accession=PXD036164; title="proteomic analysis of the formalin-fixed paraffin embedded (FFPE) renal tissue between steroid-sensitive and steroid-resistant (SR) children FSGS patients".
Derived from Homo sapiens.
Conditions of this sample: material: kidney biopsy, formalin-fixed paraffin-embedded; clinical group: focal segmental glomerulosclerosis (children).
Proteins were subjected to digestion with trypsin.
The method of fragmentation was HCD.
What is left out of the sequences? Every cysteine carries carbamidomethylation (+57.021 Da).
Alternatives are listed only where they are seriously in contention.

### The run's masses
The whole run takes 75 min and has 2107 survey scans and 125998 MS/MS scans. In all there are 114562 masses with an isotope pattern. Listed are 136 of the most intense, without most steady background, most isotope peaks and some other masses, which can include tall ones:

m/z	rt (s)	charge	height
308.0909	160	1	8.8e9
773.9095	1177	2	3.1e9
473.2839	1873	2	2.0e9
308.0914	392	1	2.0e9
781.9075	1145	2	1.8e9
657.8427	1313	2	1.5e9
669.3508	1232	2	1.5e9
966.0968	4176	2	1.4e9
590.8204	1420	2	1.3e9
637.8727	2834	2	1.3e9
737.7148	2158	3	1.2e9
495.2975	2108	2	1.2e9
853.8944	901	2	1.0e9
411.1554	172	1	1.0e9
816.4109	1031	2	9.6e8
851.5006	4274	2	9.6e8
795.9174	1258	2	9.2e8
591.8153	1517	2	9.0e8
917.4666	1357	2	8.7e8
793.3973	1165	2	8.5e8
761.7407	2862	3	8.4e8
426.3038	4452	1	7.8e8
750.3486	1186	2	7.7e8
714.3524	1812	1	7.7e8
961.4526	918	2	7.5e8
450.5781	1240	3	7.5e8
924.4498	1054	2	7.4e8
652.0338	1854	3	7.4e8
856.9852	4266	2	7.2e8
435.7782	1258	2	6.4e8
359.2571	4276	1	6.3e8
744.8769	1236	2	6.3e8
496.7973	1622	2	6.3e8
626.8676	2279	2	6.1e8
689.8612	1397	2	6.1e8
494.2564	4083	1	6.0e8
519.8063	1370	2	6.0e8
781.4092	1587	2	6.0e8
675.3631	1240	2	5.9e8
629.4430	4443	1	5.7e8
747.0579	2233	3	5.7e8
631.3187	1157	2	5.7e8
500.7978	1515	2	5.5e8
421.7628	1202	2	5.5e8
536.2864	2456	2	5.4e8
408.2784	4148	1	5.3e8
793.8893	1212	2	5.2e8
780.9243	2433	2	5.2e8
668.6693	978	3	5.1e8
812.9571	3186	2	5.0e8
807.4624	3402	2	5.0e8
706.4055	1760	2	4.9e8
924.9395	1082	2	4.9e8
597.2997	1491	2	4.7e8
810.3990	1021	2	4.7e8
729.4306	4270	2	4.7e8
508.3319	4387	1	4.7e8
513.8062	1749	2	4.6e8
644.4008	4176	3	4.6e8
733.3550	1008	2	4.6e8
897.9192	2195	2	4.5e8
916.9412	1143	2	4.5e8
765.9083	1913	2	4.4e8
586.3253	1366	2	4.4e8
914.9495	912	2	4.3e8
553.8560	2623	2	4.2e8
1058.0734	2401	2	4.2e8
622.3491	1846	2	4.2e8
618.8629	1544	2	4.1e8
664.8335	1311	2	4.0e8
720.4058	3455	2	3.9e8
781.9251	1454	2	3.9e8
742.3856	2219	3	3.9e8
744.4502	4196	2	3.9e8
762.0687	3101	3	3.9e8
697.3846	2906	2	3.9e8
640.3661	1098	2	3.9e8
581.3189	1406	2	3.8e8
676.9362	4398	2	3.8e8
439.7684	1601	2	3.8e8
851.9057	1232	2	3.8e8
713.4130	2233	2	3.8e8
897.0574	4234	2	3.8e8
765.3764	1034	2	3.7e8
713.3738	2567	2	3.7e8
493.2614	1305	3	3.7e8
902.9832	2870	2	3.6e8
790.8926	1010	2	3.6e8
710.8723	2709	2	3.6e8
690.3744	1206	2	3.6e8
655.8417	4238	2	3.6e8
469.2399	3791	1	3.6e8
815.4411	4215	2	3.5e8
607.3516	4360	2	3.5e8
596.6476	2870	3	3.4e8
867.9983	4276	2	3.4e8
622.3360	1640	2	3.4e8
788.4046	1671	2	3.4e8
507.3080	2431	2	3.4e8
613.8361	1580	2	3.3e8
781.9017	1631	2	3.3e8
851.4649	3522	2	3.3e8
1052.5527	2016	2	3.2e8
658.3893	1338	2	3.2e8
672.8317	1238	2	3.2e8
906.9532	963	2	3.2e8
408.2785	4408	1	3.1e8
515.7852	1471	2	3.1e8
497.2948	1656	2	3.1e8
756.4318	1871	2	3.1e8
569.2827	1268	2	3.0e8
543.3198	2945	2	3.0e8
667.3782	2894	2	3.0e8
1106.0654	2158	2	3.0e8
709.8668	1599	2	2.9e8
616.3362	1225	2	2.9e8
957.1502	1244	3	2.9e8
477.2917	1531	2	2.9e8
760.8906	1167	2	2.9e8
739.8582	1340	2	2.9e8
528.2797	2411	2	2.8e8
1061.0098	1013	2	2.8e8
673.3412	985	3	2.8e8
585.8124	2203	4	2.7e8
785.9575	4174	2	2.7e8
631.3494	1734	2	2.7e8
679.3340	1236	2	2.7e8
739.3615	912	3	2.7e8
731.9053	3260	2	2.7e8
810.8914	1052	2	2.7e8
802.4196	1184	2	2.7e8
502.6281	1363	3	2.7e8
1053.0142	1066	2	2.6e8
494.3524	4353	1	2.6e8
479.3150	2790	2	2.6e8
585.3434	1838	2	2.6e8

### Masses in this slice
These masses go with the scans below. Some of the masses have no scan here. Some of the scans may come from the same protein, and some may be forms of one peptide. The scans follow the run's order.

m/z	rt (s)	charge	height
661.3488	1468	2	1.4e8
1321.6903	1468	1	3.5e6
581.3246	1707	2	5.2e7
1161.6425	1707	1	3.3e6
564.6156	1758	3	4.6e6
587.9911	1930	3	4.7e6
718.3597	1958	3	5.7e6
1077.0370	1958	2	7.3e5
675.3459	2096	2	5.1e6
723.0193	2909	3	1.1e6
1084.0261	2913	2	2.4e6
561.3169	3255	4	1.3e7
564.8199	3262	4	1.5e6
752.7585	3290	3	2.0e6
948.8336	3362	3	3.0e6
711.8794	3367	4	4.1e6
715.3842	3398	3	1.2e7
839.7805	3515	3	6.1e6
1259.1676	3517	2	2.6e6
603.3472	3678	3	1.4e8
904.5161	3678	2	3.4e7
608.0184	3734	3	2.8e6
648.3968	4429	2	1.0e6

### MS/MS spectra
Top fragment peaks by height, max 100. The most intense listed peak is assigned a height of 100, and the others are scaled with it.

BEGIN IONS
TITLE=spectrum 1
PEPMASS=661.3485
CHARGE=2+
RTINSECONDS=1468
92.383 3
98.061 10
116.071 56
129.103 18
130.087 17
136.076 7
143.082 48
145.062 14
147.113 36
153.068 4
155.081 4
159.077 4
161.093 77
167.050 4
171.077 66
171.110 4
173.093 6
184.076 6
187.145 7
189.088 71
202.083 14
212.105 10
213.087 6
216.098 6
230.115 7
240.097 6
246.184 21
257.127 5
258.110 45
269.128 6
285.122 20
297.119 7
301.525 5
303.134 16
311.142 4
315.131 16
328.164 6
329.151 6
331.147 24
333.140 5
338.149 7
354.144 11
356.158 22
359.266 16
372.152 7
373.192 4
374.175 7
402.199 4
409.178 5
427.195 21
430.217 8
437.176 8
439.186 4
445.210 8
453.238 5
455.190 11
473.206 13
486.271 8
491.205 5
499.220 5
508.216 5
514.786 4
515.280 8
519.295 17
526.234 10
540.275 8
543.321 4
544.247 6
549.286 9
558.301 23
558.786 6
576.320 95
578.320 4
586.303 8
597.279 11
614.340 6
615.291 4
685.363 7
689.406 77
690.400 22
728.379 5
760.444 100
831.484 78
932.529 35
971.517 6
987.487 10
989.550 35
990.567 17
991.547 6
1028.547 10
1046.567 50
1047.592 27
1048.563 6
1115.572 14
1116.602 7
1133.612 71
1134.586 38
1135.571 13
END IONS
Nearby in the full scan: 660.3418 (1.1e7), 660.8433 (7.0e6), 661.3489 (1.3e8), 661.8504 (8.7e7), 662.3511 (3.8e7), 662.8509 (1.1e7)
Ions assigned: y1+ 147.11; y2+ 246.18; y3+ 359.27; y4+ 519.30; y5+ 576.32; y6+ 689.41; y7+ 760.44; y8+ 831.48; y9+ 932.53; y10+ 989.55; y11+ 1046.57; y12+ 1133.61; b2+ 189.09; b4+ 333.14; b6+ 491.21; y1-H2O+ 129.10; y1-NH3+ 130.09; y10-H2O++ 486.27; y11-H2O+ 1028.55; y11-H2O++ 514.79; y11-NH3++ 515.28; y12-H2O++ 558.30; y12-NH3++ 558.79; b2-H2O+ 171.08; b3-H2O+ 258.11; b4-H2O+ 315.13; b5-H2O+ 372.15; b6-H2O+ 473.21; a2+ 161.09; internal AA 143.08; internal SG 145.06; internal TA-H2O 155.08; internal GT 159.08; internal TA 173.09; internal SGG 202.08; internal GTA-H2O 212.11; internal GGT 216.10; internal GTA 230.12; internal TSGG 303.13; internal LGC 331.15; internal CLV 373.19; internal GCLV 430.22
Putative IDs:
1. STSGGTAALGCLVK 99%

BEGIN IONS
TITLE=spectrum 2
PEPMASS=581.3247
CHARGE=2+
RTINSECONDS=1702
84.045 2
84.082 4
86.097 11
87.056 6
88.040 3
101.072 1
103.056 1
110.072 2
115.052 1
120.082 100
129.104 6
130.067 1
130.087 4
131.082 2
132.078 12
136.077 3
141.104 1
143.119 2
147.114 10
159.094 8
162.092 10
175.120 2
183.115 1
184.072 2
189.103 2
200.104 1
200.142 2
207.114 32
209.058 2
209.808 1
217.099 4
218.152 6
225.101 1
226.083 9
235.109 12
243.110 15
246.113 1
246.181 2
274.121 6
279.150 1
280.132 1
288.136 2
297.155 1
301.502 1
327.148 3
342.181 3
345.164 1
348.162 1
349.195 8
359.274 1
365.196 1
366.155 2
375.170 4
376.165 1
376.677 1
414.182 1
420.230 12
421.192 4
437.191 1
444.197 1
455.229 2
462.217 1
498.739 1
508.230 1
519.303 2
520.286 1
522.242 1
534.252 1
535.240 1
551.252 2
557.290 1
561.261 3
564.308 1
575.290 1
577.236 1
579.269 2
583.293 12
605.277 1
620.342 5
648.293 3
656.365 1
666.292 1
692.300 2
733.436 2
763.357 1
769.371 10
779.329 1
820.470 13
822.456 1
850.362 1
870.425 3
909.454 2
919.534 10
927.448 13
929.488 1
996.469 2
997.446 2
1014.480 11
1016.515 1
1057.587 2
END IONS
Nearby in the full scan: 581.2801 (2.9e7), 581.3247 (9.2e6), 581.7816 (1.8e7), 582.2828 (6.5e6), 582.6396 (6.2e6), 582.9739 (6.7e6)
Ions assigned: y1+ 147.11; y2+ 246.18; y3+ 359.27; y4+ 519.30; y5+ 620.34; y6+ 733.44; y7+ 820.47; y8+ 919.53; b2+ 243.11; b3+ 342.18; y1-H2O+ 129.10; y1-NH3+ 130.09; b2-H2O+ 225.10; b2-NH3+ 226.08; a1+ 87.06; imm Q-NH3 84.05; imm K-NH3 84.08; imm L/I 86.10; imm Q 101.07
Putative IDs:
1. NQVSLTCLVK 99%

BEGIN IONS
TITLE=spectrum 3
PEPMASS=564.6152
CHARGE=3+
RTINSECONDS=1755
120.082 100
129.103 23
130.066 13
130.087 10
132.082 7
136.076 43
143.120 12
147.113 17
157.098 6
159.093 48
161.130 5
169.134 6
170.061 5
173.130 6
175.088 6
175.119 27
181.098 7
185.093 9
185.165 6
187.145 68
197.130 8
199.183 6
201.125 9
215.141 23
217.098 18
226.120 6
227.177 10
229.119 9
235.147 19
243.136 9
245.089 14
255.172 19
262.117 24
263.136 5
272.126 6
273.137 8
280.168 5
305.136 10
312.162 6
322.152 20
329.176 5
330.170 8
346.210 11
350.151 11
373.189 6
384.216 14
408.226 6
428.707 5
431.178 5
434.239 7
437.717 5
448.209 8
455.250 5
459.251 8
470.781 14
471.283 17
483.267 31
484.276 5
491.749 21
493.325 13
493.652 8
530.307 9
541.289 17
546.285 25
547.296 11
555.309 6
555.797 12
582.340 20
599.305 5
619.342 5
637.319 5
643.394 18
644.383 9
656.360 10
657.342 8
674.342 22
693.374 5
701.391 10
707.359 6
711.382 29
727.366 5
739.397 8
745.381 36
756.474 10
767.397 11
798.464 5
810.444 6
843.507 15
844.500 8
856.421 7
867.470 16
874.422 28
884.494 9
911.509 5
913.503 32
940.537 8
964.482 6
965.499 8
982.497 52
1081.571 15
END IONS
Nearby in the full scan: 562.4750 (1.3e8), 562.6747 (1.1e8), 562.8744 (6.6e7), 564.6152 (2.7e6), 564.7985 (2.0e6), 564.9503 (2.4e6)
Ions assigned: nothing assigned
Putative IDs: no reliable match

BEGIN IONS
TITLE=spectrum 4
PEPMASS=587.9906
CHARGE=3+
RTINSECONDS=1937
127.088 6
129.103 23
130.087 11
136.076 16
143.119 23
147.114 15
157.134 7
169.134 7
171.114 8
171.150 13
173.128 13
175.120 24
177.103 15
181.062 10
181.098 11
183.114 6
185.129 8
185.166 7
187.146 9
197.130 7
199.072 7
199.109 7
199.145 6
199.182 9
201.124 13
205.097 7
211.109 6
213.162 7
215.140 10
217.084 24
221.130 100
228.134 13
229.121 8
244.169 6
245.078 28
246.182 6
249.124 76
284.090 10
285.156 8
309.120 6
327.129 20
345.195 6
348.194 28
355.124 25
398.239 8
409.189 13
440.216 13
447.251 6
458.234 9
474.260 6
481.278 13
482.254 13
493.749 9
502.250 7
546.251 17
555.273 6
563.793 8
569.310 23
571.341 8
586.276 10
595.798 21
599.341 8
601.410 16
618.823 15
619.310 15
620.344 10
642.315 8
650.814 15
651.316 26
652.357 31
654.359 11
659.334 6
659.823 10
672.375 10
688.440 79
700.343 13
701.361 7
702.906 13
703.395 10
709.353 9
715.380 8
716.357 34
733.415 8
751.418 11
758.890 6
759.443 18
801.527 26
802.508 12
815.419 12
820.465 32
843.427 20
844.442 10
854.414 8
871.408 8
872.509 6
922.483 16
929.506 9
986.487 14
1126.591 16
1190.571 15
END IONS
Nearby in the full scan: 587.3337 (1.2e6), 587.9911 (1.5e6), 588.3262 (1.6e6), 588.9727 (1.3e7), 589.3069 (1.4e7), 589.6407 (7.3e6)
Ions assigned: y1+ 147.11; y2+ 246.18; y5+ 620.34; y7+ 820.47; y12++ 702.91; y13++ 759.44; b2+ 245.08; b7+ 843.43; b13++ 758.89; y1-H2O+ 129.10; y1-NH3+ 130.09; a2+ 217.08
Putative IDs:
1. DELTK(me)NQVSLTCLVK 35%
2. something unlisted 65%

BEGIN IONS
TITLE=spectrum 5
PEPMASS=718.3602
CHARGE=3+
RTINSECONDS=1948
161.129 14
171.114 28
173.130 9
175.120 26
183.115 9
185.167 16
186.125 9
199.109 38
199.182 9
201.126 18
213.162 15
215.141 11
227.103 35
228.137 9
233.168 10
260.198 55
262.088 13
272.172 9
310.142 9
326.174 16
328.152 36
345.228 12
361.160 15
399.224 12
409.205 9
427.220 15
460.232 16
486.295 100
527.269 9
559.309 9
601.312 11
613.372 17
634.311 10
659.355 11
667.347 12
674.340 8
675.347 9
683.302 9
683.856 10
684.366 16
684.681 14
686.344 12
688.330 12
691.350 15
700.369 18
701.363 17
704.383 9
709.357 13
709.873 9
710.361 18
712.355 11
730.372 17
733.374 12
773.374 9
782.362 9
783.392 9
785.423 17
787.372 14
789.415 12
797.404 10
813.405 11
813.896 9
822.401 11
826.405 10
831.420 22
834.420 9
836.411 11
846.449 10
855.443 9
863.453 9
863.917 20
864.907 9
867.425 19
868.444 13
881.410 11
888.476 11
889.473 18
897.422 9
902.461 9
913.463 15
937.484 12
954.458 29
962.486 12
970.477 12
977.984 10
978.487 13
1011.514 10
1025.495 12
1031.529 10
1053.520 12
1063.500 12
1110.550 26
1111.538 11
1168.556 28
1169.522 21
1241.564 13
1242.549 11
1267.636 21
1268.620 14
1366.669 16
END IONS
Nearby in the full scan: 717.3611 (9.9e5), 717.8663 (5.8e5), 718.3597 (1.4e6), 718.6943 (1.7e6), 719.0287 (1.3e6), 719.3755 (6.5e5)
Ions assigned: nothing assigned
Putative IDs: not identified

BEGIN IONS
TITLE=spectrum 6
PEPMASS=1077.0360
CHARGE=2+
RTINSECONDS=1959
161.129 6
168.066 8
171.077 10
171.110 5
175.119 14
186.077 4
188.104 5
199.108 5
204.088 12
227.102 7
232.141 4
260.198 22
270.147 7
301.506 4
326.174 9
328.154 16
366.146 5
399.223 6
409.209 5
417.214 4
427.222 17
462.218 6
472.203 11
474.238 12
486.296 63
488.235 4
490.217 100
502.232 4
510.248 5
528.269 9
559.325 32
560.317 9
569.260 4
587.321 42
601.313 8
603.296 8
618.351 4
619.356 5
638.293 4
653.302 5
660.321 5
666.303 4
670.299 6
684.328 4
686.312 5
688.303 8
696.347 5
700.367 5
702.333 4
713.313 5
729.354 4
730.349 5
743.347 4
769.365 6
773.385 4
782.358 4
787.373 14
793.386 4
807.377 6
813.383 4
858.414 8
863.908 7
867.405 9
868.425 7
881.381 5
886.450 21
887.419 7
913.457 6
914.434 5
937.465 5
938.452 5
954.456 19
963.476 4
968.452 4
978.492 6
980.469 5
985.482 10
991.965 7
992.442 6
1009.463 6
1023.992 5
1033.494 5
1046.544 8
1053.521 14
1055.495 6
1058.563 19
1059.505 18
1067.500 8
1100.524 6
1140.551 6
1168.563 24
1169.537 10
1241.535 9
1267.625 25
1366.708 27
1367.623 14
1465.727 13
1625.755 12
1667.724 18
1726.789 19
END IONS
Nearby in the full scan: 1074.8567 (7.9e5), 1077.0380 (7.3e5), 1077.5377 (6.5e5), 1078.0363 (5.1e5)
Ions assigned: nothing assigned
Putative IDs: no peptide assigned

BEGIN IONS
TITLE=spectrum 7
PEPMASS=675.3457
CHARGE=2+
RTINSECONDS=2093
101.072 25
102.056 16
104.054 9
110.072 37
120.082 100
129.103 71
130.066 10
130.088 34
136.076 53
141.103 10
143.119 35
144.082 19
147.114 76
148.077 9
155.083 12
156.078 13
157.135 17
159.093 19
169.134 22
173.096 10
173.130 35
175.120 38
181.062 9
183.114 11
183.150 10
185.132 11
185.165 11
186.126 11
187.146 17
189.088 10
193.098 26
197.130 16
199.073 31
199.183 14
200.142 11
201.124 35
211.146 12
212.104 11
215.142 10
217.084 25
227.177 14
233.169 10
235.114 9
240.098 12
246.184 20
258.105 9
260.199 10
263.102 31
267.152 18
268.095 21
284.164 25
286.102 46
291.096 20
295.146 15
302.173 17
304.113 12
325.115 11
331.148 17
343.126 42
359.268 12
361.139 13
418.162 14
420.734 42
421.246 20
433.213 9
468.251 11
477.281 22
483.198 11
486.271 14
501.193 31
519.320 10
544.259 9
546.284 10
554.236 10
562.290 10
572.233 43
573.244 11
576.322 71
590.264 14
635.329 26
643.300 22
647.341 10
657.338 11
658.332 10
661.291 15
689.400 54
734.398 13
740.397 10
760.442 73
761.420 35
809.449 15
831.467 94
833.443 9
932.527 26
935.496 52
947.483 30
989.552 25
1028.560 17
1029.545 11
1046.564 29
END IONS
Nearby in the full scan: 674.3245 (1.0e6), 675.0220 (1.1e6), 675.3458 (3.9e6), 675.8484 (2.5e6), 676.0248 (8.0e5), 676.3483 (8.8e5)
Relative to scan 1, the neutral mass is about 27.99 Da heavier. Recurring here: scan 1's y3+, y5+, y6+, y7+, y8+, y9+, y10+ and y11+. Shifted by that mass: that scan's b2+ to 217.08, b4+ to 361.14.
Ions assigned: y1+ 147.11; y2+ 246.18; y3+ 359.27; y5+ 576.32; y6+ 689.40; y7+ 760.44; y8+ 831.47; y9+ 932.53; y10+ 989.55; y11+ 1046.56; b2+ 217.08; b3+ 304.11; b4+ 361.14; b5+ 418.16; b8+ 661.29; y1-H2O+ 129.10; y1-NH3+ 130.09; y10-H2O++ 486.27; y11-H2O+ 1028.56; y11-NH3+ 1029.55; b2-H2O+ 199.07; b3-H2O+ 286.10; b4-H2O+ 343.13; b6-H2O+ 501.19; b7-H2O+ 572.23; a2+ 189.09; internal LGC 331.15
Putative IDs:
1. (fo)-STSGGTAALGCLVK 90%

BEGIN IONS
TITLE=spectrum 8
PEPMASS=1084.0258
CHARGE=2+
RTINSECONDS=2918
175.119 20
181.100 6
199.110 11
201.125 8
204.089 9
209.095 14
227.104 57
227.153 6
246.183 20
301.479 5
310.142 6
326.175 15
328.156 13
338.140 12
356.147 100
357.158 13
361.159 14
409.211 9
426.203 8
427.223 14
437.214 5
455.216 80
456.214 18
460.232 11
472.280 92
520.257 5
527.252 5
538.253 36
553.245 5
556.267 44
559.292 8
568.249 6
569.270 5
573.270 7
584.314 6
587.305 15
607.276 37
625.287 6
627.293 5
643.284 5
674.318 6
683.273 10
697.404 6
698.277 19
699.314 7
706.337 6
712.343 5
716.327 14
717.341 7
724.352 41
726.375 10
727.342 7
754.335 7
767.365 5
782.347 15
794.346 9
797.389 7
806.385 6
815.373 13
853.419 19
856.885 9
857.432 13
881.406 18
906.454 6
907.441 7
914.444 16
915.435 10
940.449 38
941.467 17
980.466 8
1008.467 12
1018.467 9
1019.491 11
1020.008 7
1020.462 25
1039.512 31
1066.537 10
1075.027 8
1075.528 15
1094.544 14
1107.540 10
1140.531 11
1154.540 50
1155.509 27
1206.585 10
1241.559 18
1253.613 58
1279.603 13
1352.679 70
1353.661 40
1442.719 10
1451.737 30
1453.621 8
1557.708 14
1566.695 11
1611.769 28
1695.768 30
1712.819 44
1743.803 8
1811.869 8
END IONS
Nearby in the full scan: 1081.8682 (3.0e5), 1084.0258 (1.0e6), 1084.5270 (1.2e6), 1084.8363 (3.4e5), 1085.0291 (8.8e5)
Ions assigned: y2+ 246.18; y4+ 472.28; y5+ 587.31; y7+ 853.42; y8+ 940.45; y9+ 1039.51; y9++ 520.26; y10+ 1154.54; y11+ 1253.61; y11++ 627.29; y12+ 1352.68; y13+ 1451.74; y13++ 726.38; y14+ 1611.77; y14++ 806.39; y15+ 1712.82; y16+ 1811.87; y16++ 906.45; y18++ 1019.49; b2+ 227.10; b3+ 356.15; b4+ 455.22; b5+ 556.27; b7+ 815.37; b8+ 914.44; b15+ 1695.77; y6-NH3+ 699.31; y10-NH3++ 569.27; y14-H2O++ 797.39; b2-H2O+ 209.10; b3-H2O+ 338.14; b4-H2O+ 437.21; b5-H2O+ 538.25; b6-H2O+ 698.28; b13-H2O++ 717.34; a2+ 199.11; a3+ 328.16; a4+ 427.22; precursor-H2O++ 1075.03; precursor-NH3++ 1075.53; internal VT 201.13; internal PEV 326.18; internal VTC 361.16
Putative IDs:
1. (fo)-TPEVTCVVVDVSHEDPEVK 90%

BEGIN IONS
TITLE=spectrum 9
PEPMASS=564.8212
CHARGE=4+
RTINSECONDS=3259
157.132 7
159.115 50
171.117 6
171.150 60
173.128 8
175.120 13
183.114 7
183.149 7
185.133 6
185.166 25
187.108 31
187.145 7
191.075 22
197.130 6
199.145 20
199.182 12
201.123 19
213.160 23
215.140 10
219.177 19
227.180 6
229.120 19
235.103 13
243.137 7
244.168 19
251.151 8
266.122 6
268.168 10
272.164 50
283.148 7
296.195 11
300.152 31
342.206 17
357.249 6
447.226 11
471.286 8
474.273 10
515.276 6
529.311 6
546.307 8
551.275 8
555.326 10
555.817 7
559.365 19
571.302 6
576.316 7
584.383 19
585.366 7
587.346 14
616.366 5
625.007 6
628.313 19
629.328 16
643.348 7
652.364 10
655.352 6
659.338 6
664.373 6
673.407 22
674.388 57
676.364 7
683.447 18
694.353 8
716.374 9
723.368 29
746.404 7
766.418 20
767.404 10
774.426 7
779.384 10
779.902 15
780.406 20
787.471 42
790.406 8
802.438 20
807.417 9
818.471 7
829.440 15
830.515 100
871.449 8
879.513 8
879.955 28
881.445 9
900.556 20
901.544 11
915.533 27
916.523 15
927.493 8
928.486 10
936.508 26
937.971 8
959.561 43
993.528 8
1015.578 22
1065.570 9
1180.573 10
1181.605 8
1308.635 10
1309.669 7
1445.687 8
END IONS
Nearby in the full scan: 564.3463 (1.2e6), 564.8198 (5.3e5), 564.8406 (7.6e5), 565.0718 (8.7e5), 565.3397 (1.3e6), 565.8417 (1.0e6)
Ions assigned: y5+ 652.36; y6+ 766.42; y8+ 1065.57; y10+ 1308.64; y11++ 723.37; y12++ 779.90; y13++ 829.44; y14++ 879.96; y15++ 936.51; b2+ 199.15; y14-NH3++ 871.45; y15-H2O++ 927.49; b3-H2O+ 268.17; b11-H2O++ 587.35; a2+ 171.15; y12++ M+1 780.41
Putative IDs:
1. VVSVLTVLHQDWLNGK(me)E(me)YK 70%
2. VVSVLTVLHQDWLNGK(me)EYK(me) 15%
3. VVSVLTVLHQDWLNGKE(me)YK(me) 5%
4. something unlisted 10%
The site of the modification is ambiguous.

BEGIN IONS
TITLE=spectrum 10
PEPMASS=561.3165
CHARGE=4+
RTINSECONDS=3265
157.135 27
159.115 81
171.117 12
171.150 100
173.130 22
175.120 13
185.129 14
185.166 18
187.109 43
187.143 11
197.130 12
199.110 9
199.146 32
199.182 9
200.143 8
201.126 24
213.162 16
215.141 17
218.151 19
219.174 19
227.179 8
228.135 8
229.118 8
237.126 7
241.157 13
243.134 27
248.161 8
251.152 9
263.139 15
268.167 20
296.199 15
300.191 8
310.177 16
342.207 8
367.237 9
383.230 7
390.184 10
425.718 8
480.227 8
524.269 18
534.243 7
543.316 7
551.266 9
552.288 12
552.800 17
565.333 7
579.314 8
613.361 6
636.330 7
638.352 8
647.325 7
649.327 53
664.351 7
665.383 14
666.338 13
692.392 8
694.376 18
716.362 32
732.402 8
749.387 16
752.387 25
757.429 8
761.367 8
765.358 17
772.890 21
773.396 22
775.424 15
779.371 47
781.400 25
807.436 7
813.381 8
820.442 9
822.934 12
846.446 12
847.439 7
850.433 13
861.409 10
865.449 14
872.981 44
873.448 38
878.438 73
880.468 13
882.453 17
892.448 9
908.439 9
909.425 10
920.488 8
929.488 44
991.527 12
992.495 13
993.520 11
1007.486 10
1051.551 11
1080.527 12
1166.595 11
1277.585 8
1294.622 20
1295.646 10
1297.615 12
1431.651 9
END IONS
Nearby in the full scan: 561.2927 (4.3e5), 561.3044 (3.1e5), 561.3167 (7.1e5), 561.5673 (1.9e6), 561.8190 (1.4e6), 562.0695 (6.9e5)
Ions assigned: y2+ 310.18; y5+ 638.35; y6+ 752.39; y8+ 1051.55; y9+ 1166.60; y10+ 1294.62; y11++ 716.36; y12++ 772.89; y15++ 929.49; b2+ 199.15; y15-H2O++ 920.49; b3-H2O+ 268.17; b4-H2O+ 367.24; b15-NH3++ 822.93; a2+ 171.15; internal SVL 300.19; y12++ M+1 773.40
Putative IDs:
1. VVSVLTVLHQDWLNGK(me)EYK 65%
2. VVSVLTVLHQDWLNGKE(me)YK 25%
3. something unlisted 10%
The site of the modification is ambiguous.

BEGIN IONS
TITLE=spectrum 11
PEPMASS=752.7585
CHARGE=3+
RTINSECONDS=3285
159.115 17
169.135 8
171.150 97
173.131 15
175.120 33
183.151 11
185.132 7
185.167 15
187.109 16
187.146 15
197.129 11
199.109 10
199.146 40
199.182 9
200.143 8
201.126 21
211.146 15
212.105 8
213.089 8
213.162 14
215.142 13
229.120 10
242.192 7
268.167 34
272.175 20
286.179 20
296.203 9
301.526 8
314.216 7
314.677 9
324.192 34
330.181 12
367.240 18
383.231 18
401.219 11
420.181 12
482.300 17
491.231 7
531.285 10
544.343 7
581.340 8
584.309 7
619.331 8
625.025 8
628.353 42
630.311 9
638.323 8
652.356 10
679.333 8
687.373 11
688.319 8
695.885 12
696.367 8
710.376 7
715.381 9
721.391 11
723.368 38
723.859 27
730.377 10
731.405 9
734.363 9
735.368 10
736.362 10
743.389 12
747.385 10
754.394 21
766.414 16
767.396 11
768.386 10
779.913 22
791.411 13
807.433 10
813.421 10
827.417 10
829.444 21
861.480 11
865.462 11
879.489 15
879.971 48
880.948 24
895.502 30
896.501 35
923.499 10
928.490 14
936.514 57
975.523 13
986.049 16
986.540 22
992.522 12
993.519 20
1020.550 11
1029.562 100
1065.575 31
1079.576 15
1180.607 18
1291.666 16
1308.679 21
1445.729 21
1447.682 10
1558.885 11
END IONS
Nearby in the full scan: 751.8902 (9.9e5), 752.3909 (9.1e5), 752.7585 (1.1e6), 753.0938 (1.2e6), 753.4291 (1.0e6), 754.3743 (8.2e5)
Ions assigned: y2+ 324.19; y6+ 766.41; y7+ 879.49; y8+ 1065.58; y9+ 1180.61; y10+ 1308.68; y11+ 1445.73; y11++ 723.37; y12++ 779.91; y13++ 829.44; y14++ 879.97; y15++ 936.51; y16++ 986.05; y17++ 1029.56; b2+ 199.15; b3+ 286.18; y7-H2O+ 861.48; y17-H2O++ 1020.55; b3-H2O+ 268.17; b4-H2O+ 367.24; a2+ 171.15; internal VS-CO 159.12; internal TV-CO 173.13; internal VL-CO 185.17; internal VS 187.11; internal LT-CO 187.15; internal LT-H2O 197.13; internal GK(me) 200.14; internal TV 201.13; internal VL 213.16; internal LT 215.14
Putative IDs:
1. VVSVLTVLHQDWLNGK(me)EYK(me) 50%
2. VVSVLTVLHQDWLNGKE(me)YK(me) 25%
3. VVSVLTVLHQDWLNGK(me)E(me)YK 10%
4. something unlisted 15%
The site of the modification is ambiguous.

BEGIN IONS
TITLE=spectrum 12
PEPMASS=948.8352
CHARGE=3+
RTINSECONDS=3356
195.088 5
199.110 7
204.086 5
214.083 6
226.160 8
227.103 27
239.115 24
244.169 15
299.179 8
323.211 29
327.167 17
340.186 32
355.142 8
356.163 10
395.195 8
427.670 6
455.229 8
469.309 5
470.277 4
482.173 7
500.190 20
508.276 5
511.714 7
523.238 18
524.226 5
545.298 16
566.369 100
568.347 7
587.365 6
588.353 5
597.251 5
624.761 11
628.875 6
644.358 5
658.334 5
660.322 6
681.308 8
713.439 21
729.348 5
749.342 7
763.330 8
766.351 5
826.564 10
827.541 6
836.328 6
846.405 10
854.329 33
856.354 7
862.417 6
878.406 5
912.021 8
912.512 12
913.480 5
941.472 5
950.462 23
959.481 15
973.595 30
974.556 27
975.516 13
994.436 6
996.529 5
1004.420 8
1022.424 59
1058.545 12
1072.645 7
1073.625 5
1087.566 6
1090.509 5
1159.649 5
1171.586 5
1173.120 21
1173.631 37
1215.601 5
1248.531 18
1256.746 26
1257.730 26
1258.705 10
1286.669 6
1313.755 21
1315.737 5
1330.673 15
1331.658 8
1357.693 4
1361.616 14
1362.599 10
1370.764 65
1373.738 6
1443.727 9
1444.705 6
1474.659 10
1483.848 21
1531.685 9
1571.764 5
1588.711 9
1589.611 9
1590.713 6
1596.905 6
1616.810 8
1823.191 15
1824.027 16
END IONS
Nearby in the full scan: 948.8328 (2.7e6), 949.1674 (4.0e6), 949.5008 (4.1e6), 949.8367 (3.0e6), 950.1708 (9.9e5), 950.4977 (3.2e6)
Ions assigned: y2+ 244.17; y4+ 469.31; y5+ 566.37; y6+ 713.44; y8+ 973.60; y9+ 1072.65; y11+ 1256.75; y11++ 628.88; y12+ 1313.76; y13+ 1370.76; y14+ 1483.85; y17++ 912.02; y22++ 1173.12; b2+ 239.12; b4+ 500.19; b5+ 597.25; b7+ 854.33; b7++ 427.67; b9+ 1022.42; b9++ 511.71; b11+ 1248.53; b11++ 624.76; b12+ 1361.62; b12++ 681.31; b13+ 1474.66; b14+ 1531.69; b14++ 766.35; b15+ 1588.71; b4-H2O+ 482.17; b7-H2O+ 836.33; b9-H2O+ 1004.42; internal PE-CO 199.11; internal PE 227.10; internal PPK 323.21; internal PEL 340.19; internal CPP 355.14; internal PAPE 395.20; internal FPPK 470.28; internal PAPEL 508.28; internal PPCPA 523.24; y22++ M+1 1173.63
Putative IDs:
1. THTCPPCPAPELLGGPSVFLFPPKPK 99%

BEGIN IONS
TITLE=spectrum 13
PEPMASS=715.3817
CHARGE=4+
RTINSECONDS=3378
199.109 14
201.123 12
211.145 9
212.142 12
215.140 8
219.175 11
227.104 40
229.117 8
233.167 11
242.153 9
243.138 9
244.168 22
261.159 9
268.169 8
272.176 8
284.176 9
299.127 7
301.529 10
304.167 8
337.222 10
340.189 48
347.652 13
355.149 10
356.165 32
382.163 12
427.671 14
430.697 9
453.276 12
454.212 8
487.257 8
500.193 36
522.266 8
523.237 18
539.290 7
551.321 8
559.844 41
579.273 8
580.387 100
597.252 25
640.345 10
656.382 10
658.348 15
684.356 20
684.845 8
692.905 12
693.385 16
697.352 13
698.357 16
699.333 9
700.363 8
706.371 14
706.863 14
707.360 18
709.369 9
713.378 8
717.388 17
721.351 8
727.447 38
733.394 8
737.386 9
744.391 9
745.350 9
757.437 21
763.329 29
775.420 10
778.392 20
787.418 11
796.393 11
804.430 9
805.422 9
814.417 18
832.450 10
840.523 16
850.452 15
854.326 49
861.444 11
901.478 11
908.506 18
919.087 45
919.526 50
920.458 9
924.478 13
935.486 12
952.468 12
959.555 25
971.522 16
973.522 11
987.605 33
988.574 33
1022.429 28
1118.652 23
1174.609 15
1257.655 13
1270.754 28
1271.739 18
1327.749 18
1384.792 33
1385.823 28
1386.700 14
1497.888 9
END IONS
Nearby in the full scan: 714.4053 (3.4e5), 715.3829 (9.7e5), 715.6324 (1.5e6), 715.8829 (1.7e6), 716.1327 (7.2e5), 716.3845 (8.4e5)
Against scan 12, the neutral mass is about 14.01 Da heavier. Recurring here: that scan's b4+, b5+, b7+, b7++, b9+ and y2+. Moved by the same mass: scan 12's y5+ to 580.39, y6+ to 727.45, y8+ to 987.61, y11+ to 1270.75, y13+ to 1384.79.
Ions assigned: y2+ 244.17; y5+ 580.39; y6+ 727.45; y7+ 840.52; y8+ 987.61; y11+ 1270.75; y13+ 1384.79; y13++ 692.91; y14+ 1497.89; b4+ 500.19; b5+ 597.25; b5++ 299.13; b6++ 347.65; b7+ 854.33; b7++ 427.67; b9+ 1022.43; internal PPK(me) 337.22; internal PEL 340.19; internal PPCPA 523.24
Putative IDs:
1. THTCPPCPAPELLGGPSVFLFPPK(me)PK 85%
2. something unlisted 15%

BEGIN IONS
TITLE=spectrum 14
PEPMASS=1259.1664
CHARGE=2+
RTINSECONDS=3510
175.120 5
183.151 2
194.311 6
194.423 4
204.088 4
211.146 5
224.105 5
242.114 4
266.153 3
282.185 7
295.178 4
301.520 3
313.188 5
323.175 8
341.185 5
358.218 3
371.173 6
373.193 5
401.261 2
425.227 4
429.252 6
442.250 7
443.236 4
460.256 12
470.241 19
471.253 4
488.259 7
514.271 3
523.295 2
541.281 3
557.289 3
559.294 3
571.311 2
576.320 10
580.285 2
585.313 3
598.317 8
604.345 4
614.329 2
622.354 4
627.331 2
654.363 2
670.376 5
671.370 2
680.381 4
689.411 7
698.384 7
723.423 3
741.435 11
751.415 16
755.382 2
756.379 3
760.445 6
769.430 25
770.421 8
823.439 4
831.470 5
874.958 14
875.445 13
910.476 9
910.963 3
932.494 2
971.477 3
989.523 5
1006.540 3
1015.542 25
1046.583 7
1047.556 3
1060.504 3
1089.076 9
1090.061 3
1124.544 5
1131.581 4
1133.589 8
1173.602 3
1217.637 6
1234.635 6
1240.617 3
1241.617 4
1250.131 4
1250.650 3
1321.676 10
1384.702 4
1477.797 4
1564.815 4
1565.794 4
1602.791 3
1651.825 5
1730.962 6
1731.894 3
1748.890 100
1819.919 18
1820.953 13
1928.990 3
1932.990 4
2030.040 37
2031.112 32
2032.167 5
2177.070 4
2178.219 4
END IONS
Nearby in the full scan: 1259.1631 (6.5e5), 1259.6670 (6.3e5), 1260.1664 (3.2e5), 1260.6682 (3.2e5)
Relative to scan 7, this peptide measures about 1167.64 Da heavier. Recurring here: scan 7's y5+, y6+, y7+, y8+ and y11+. Shifted by that mass: scan 7's b2+ to 1384.70 (b14+ here).
Ions assigned: y5+ 576.32; y6+ 689.41; y7+ 760.45; y8+ 831.47; y11+ 1046.58; y12+ 1133.59; y13+ 1234.64; y14+ 1321.68; y15+ 1477.80; y16+ 1564.82; y17+ 1651.83; y18+ 1748.89; y18++ 874.96; y19+ 1819.92; y19++ 910.48; y20+ 1932.99; y21+ 2030.04; y21++ 1015.54; y22++ 1089.08; b3+ 242.11; b4+ 341.19; b5+ 488.26; b6+ 585.31; b7+ 698.38; b8+ 769.43; b14+ 1384.70; y5-NH3+ 559.29; y13-NH3+ 1217.64; y18-NH3+ 1731.89; y21-H2O++ 1006.54; y24-NH3++ 1173.60; b3-H2O+ 224.11; b4-H2O+ 323.18; b5-H2O+ 470.24; b7-H2O+ 680.38; b8-H2O+ 751.42; b16-NH3++ 756.38; a4+ 313.19; a5+ 460.26; a8+ 741.44; precursor-H2O++ 1250.13; precursor-NH3++ 1250.65; internal PL-CO 183.15; internal PL 211.15; internal PLA 282.19; internal CLV 373.19; internal FPLA 429.25
Putative IDs:
1. GPSVFPLAPSSK(fo)STSGGTAALGCLVK 90%

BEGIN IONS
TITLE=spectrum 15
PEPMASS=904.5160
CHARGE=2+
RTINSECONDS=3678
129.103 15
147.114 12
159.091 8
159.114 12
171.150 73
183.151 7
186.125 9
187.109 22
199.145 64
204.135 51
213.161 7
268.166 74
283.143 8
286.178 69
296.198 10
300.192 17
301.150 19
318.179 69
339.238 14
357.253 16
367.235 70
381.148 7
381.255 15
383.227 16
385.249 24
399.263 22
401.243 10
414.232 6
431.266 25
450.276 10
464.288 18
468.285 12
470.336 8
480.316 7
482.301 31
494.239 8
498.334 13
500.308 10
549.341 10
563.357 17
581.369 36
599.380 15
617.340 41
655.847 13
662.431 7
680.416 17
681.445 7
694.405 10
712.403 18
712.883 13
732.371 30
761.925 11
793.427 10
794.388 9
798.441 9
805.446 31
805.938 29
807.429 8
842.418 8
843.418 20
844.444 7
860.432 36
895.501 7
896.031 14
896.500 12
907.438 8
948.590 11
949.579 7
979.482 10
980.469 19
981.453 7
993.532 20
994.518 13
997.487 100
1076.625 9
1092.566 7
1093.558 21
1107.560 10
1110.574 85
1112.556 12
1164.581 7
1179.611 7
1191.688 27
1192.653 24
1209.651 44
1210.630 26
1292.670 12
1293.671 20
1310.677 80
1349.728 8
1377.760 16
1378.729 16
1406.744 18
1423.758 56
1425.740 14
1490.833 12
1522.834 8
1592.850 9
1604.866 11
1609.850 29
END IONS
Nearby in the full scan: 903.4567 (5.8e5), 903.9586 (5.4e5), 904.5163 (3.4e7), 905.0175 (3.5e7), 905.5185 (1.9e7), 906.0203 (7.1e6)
Ions assigned: y1+ 147.11; y2+ 204.14; y3+ 318.18; y4+ 431.27; y5+ 617.34; y6+ 732.37; y7+ 860.43; y8+ 997.49; y9+ 1110.57; y10+ 1209.65; y11+ 1310.68; y11++ 655.85; y12+ 1423.76; y13+ 1522.83; y13++ 761.93; y14+ 1609.85; y14++ 805.45; b2+ 199.15; b3+ 286.18; b4+ 385.25; b5+ 498.33; b6+ 599.38; b9+ 948.59; b10+ 1076.63; b11+ 1191.69; b12+ 1377.76; b13+ 1490.83; b14+ 1604.87; y1-H2O+ 129.10; y2-H2O+ 186.13; y2-NH3+ 187.11; y3-NH3+ 301.15; y4-NH3+ 414.23; y7-H2O+ 842.42; y8-H2O+ 979.48; y8-NH3+ 980.47; y9-H2O+ 1092.57; y9-NH3+ 1093.56; y11-H2O+ 1292.67; y11-NH3+ 1293.67; y12-NH3+ 1406.74; y14-NH3+ 1592.85; b3-H2O+ 268.17; b4-H2O+ 367.24; b5-H2O+ 480.32; b6-H2O+ 581.37; a2+ 171.15; a4+ 357.25; a5+ 470.34; precursor-H2O++ 895.50; internal VL 213.16; internal SVL 300.19; internal VSVL 399.26; internal SVLT 401.24; internal LHQD 494.24; imm W 159.09
Putative IDs:
1. VVSVLTVLHQDWLNGK 99%

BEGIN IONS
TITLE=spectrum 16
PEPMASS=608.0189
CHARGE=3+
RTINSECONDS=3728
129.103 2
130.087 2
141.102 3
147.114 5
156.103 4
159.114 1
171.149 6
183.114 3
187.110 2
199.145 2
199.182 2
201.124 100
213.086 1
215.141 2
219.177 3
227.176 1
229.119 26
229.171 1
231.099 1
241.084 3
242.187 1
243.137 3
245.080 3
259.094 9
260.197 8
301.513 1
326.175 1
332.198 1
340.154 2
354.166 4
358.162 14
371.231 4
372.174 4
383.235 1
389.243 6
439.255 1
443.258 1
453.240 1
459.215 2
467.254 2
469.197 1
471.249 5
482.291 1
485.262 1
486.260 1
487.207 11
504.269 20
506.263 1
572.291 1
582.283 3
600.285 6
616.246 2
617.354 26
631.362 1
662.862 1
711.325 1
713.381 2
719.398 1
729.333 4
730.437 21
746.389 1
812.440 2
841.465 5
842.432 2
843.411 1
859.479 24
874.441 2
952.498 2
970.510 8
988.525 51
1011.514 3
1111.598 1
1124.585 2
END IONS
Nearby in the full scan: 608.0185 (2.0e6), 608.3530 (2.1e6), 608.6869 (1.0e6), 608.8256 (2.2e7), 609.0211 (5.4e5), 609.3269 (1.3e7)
Ions assigned: nothing assigned
Putative IDs: no reliable match

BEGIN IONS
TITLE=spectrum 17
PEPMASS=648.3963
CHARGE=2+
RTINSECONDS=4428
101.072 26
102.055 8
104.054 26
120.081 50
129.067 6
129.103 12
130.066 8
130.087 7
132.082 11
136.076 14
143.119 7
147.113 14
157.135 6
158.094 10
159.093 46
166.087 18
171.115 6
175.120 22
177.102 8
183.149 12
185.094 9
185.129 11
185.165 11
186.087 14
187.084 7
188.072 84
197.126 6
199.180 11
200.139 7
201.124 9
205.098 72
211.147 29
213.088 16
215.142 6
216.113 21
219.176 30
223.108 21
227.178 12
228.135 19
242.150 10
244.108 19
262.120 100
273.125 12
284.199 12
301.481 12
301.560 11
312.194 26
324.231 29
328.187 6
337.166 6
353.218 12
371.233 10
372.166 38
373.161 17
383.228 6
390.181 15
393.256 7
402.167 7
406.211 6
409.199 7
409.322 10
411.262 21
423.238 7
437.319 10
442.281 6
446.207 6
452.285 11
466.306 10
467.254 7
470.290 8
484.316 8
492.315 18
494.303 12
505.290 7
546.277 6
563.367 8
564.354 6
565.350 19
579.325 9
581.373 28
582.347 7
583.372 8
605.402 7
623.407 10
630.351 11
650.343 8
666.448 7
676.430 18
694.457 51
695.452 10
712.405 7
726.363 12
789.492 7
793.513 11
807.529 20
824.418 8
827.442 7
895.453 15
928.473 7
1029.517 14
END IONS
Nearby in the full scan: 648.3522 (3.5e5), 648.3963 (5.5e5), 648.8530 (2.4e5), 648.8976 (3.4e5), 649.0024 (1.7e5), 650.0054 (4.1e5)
Ions assigned: y1+ 205.10; y2+ 262.12; y3+ 390.18; b2+ 211.15; b3+ 324.23; b4+ 437.32; b6+ 623.41; b7+ 694.46; b8+ 807.53; y3-NH3+ 373.16; b6-H2O+ 605.40; a2+ 183.15; a4+ 409.32; internal VAL 284.20; internal ISVA 371.23; internal PLIS 411.26; internal PLISVA 581.37; imm Q 101.07; imm W 159.09
Putative IDs:
1. LPLISVALVQGW 99%

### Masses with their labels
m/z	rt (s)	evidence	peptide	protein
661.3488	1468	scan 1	STSGGTAALGCLVK	Immunoglobulin gamma-1 heavy chain (P0DOX5) (or a close relative)
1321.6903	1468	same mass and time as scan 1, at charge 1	STSGGTAALGCLVK	Immunoglobulin gamma-1 heavy chain (P0DOX5) (or a close relative)
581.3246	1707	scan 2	NQVSLTCLVK	Immunoglobulin gamma-1 heavy chain (P0DOX5) (or a close relative)
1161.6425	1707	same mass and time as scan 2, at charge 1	NQVSLTCLVK	Immunoglobulin gamma-1 heavy chain (P0DOX5) (or a close relative)
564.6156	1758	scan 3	unknown	-
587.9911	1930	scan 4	DELTK(me)NQVSLTCLVK (only a guess)	Immunoglobulin gamma-1 heavy chain (P0DOX5) (or a close relative), if the peptide is right
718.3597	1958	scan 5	unknown	-
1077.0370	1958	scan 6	unknown	-
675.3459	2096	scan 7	(fo)-STSGGTAALGCLVK	Immunoglobulin gamma-1 heavy chain (P0DOX5) (or a close relative)
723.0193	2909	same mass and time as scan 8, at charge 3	(fo)-TPEVTCVVVDVSHEDPEVK	Immunoglobulin gamma-1 heavy chain (P0DOX5) (or a close relative)
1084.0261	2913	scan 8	(fo)-TPEVTCVVVDVSHEDPEVK	Immunoglobulin gamma-1 heavy chain (P0DOX5) (or a close relative)
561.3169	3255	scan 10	VVSVLTVLHQDWLNGK(me)EYK (site uncertain)	Immunoglobulin gamma-1 heavy chain (P0DOX5) (or a close relative)
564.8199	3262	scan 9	VVSVLTVLHQDWLNGK(me)E(me)YK (site uncertain)	Immunoglobulin gamma-1 heavy chain (P0DOX5) (or a close relative)
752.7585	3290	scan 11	VVSVLTVLHQDWLNGK(me)EYK(me) (only a guess)	Immunoglobulin gamma-1 heavy chain (P0DOX5) (or a close relative), if the peptide is right
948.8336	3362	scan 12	THTCPPCPAPELLGGPSVFLFPPKPK	Immunoglobulin gamma-1 heavy chain (P0DOX5) (or a close relative)
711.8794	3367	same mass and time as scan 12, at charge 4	THTCPPCPAPELLGGPSVFLFPPKPK	Immunoglobulin gamma-1 heavy chain (P0DOX5) (or a close relative)
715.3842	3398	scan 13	THTCPPCPAPELLGGPSVFLFPPK(me)PK	Immunoglobulin gamma-1 heavy chain (P0DOX5) (or a close relative)
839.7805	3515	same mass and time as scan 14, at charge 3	GPSVFPLAPSSK(fo)STSGGTAALGCLVK	Immunoglobulin gamma-1 heavy chain (P0DOX5) (or a close relative)
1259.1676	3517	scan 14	GPSVFPLAPSSK(fo)STSGGTAALGCLVK	Immunoglobulin gamma-1 heavy chain (P0DOX5) (or a close relative)
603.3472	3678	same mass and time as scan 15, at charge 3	VVSVLTVLHQDWLNGK	Immunoglobulin gamma-1 heavy chain (P0DOX5) (or a close relative)
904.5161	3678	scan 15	VVSVLTVLHQDWLNGK	Immunoglobulin gamma-1 heavy chain (P0DOX5) (or a close relative)
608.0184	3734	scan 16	unknown	-
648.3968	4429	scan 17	LPLISVALVQGW	ECHDC1

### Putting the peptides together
- Scans 1, 2, 7, 8, 9, 10, 12, 13, 14 and 15: 7 peptides of Immunoglobulin gamma-1 heavy chain (P0DOX5). These scans cover residues 124-149, 225-250, 258-276, 304-322 and 363-372 of its 449 residues. Each could also come from a close relative. Scans 4 and 11 may belong here too.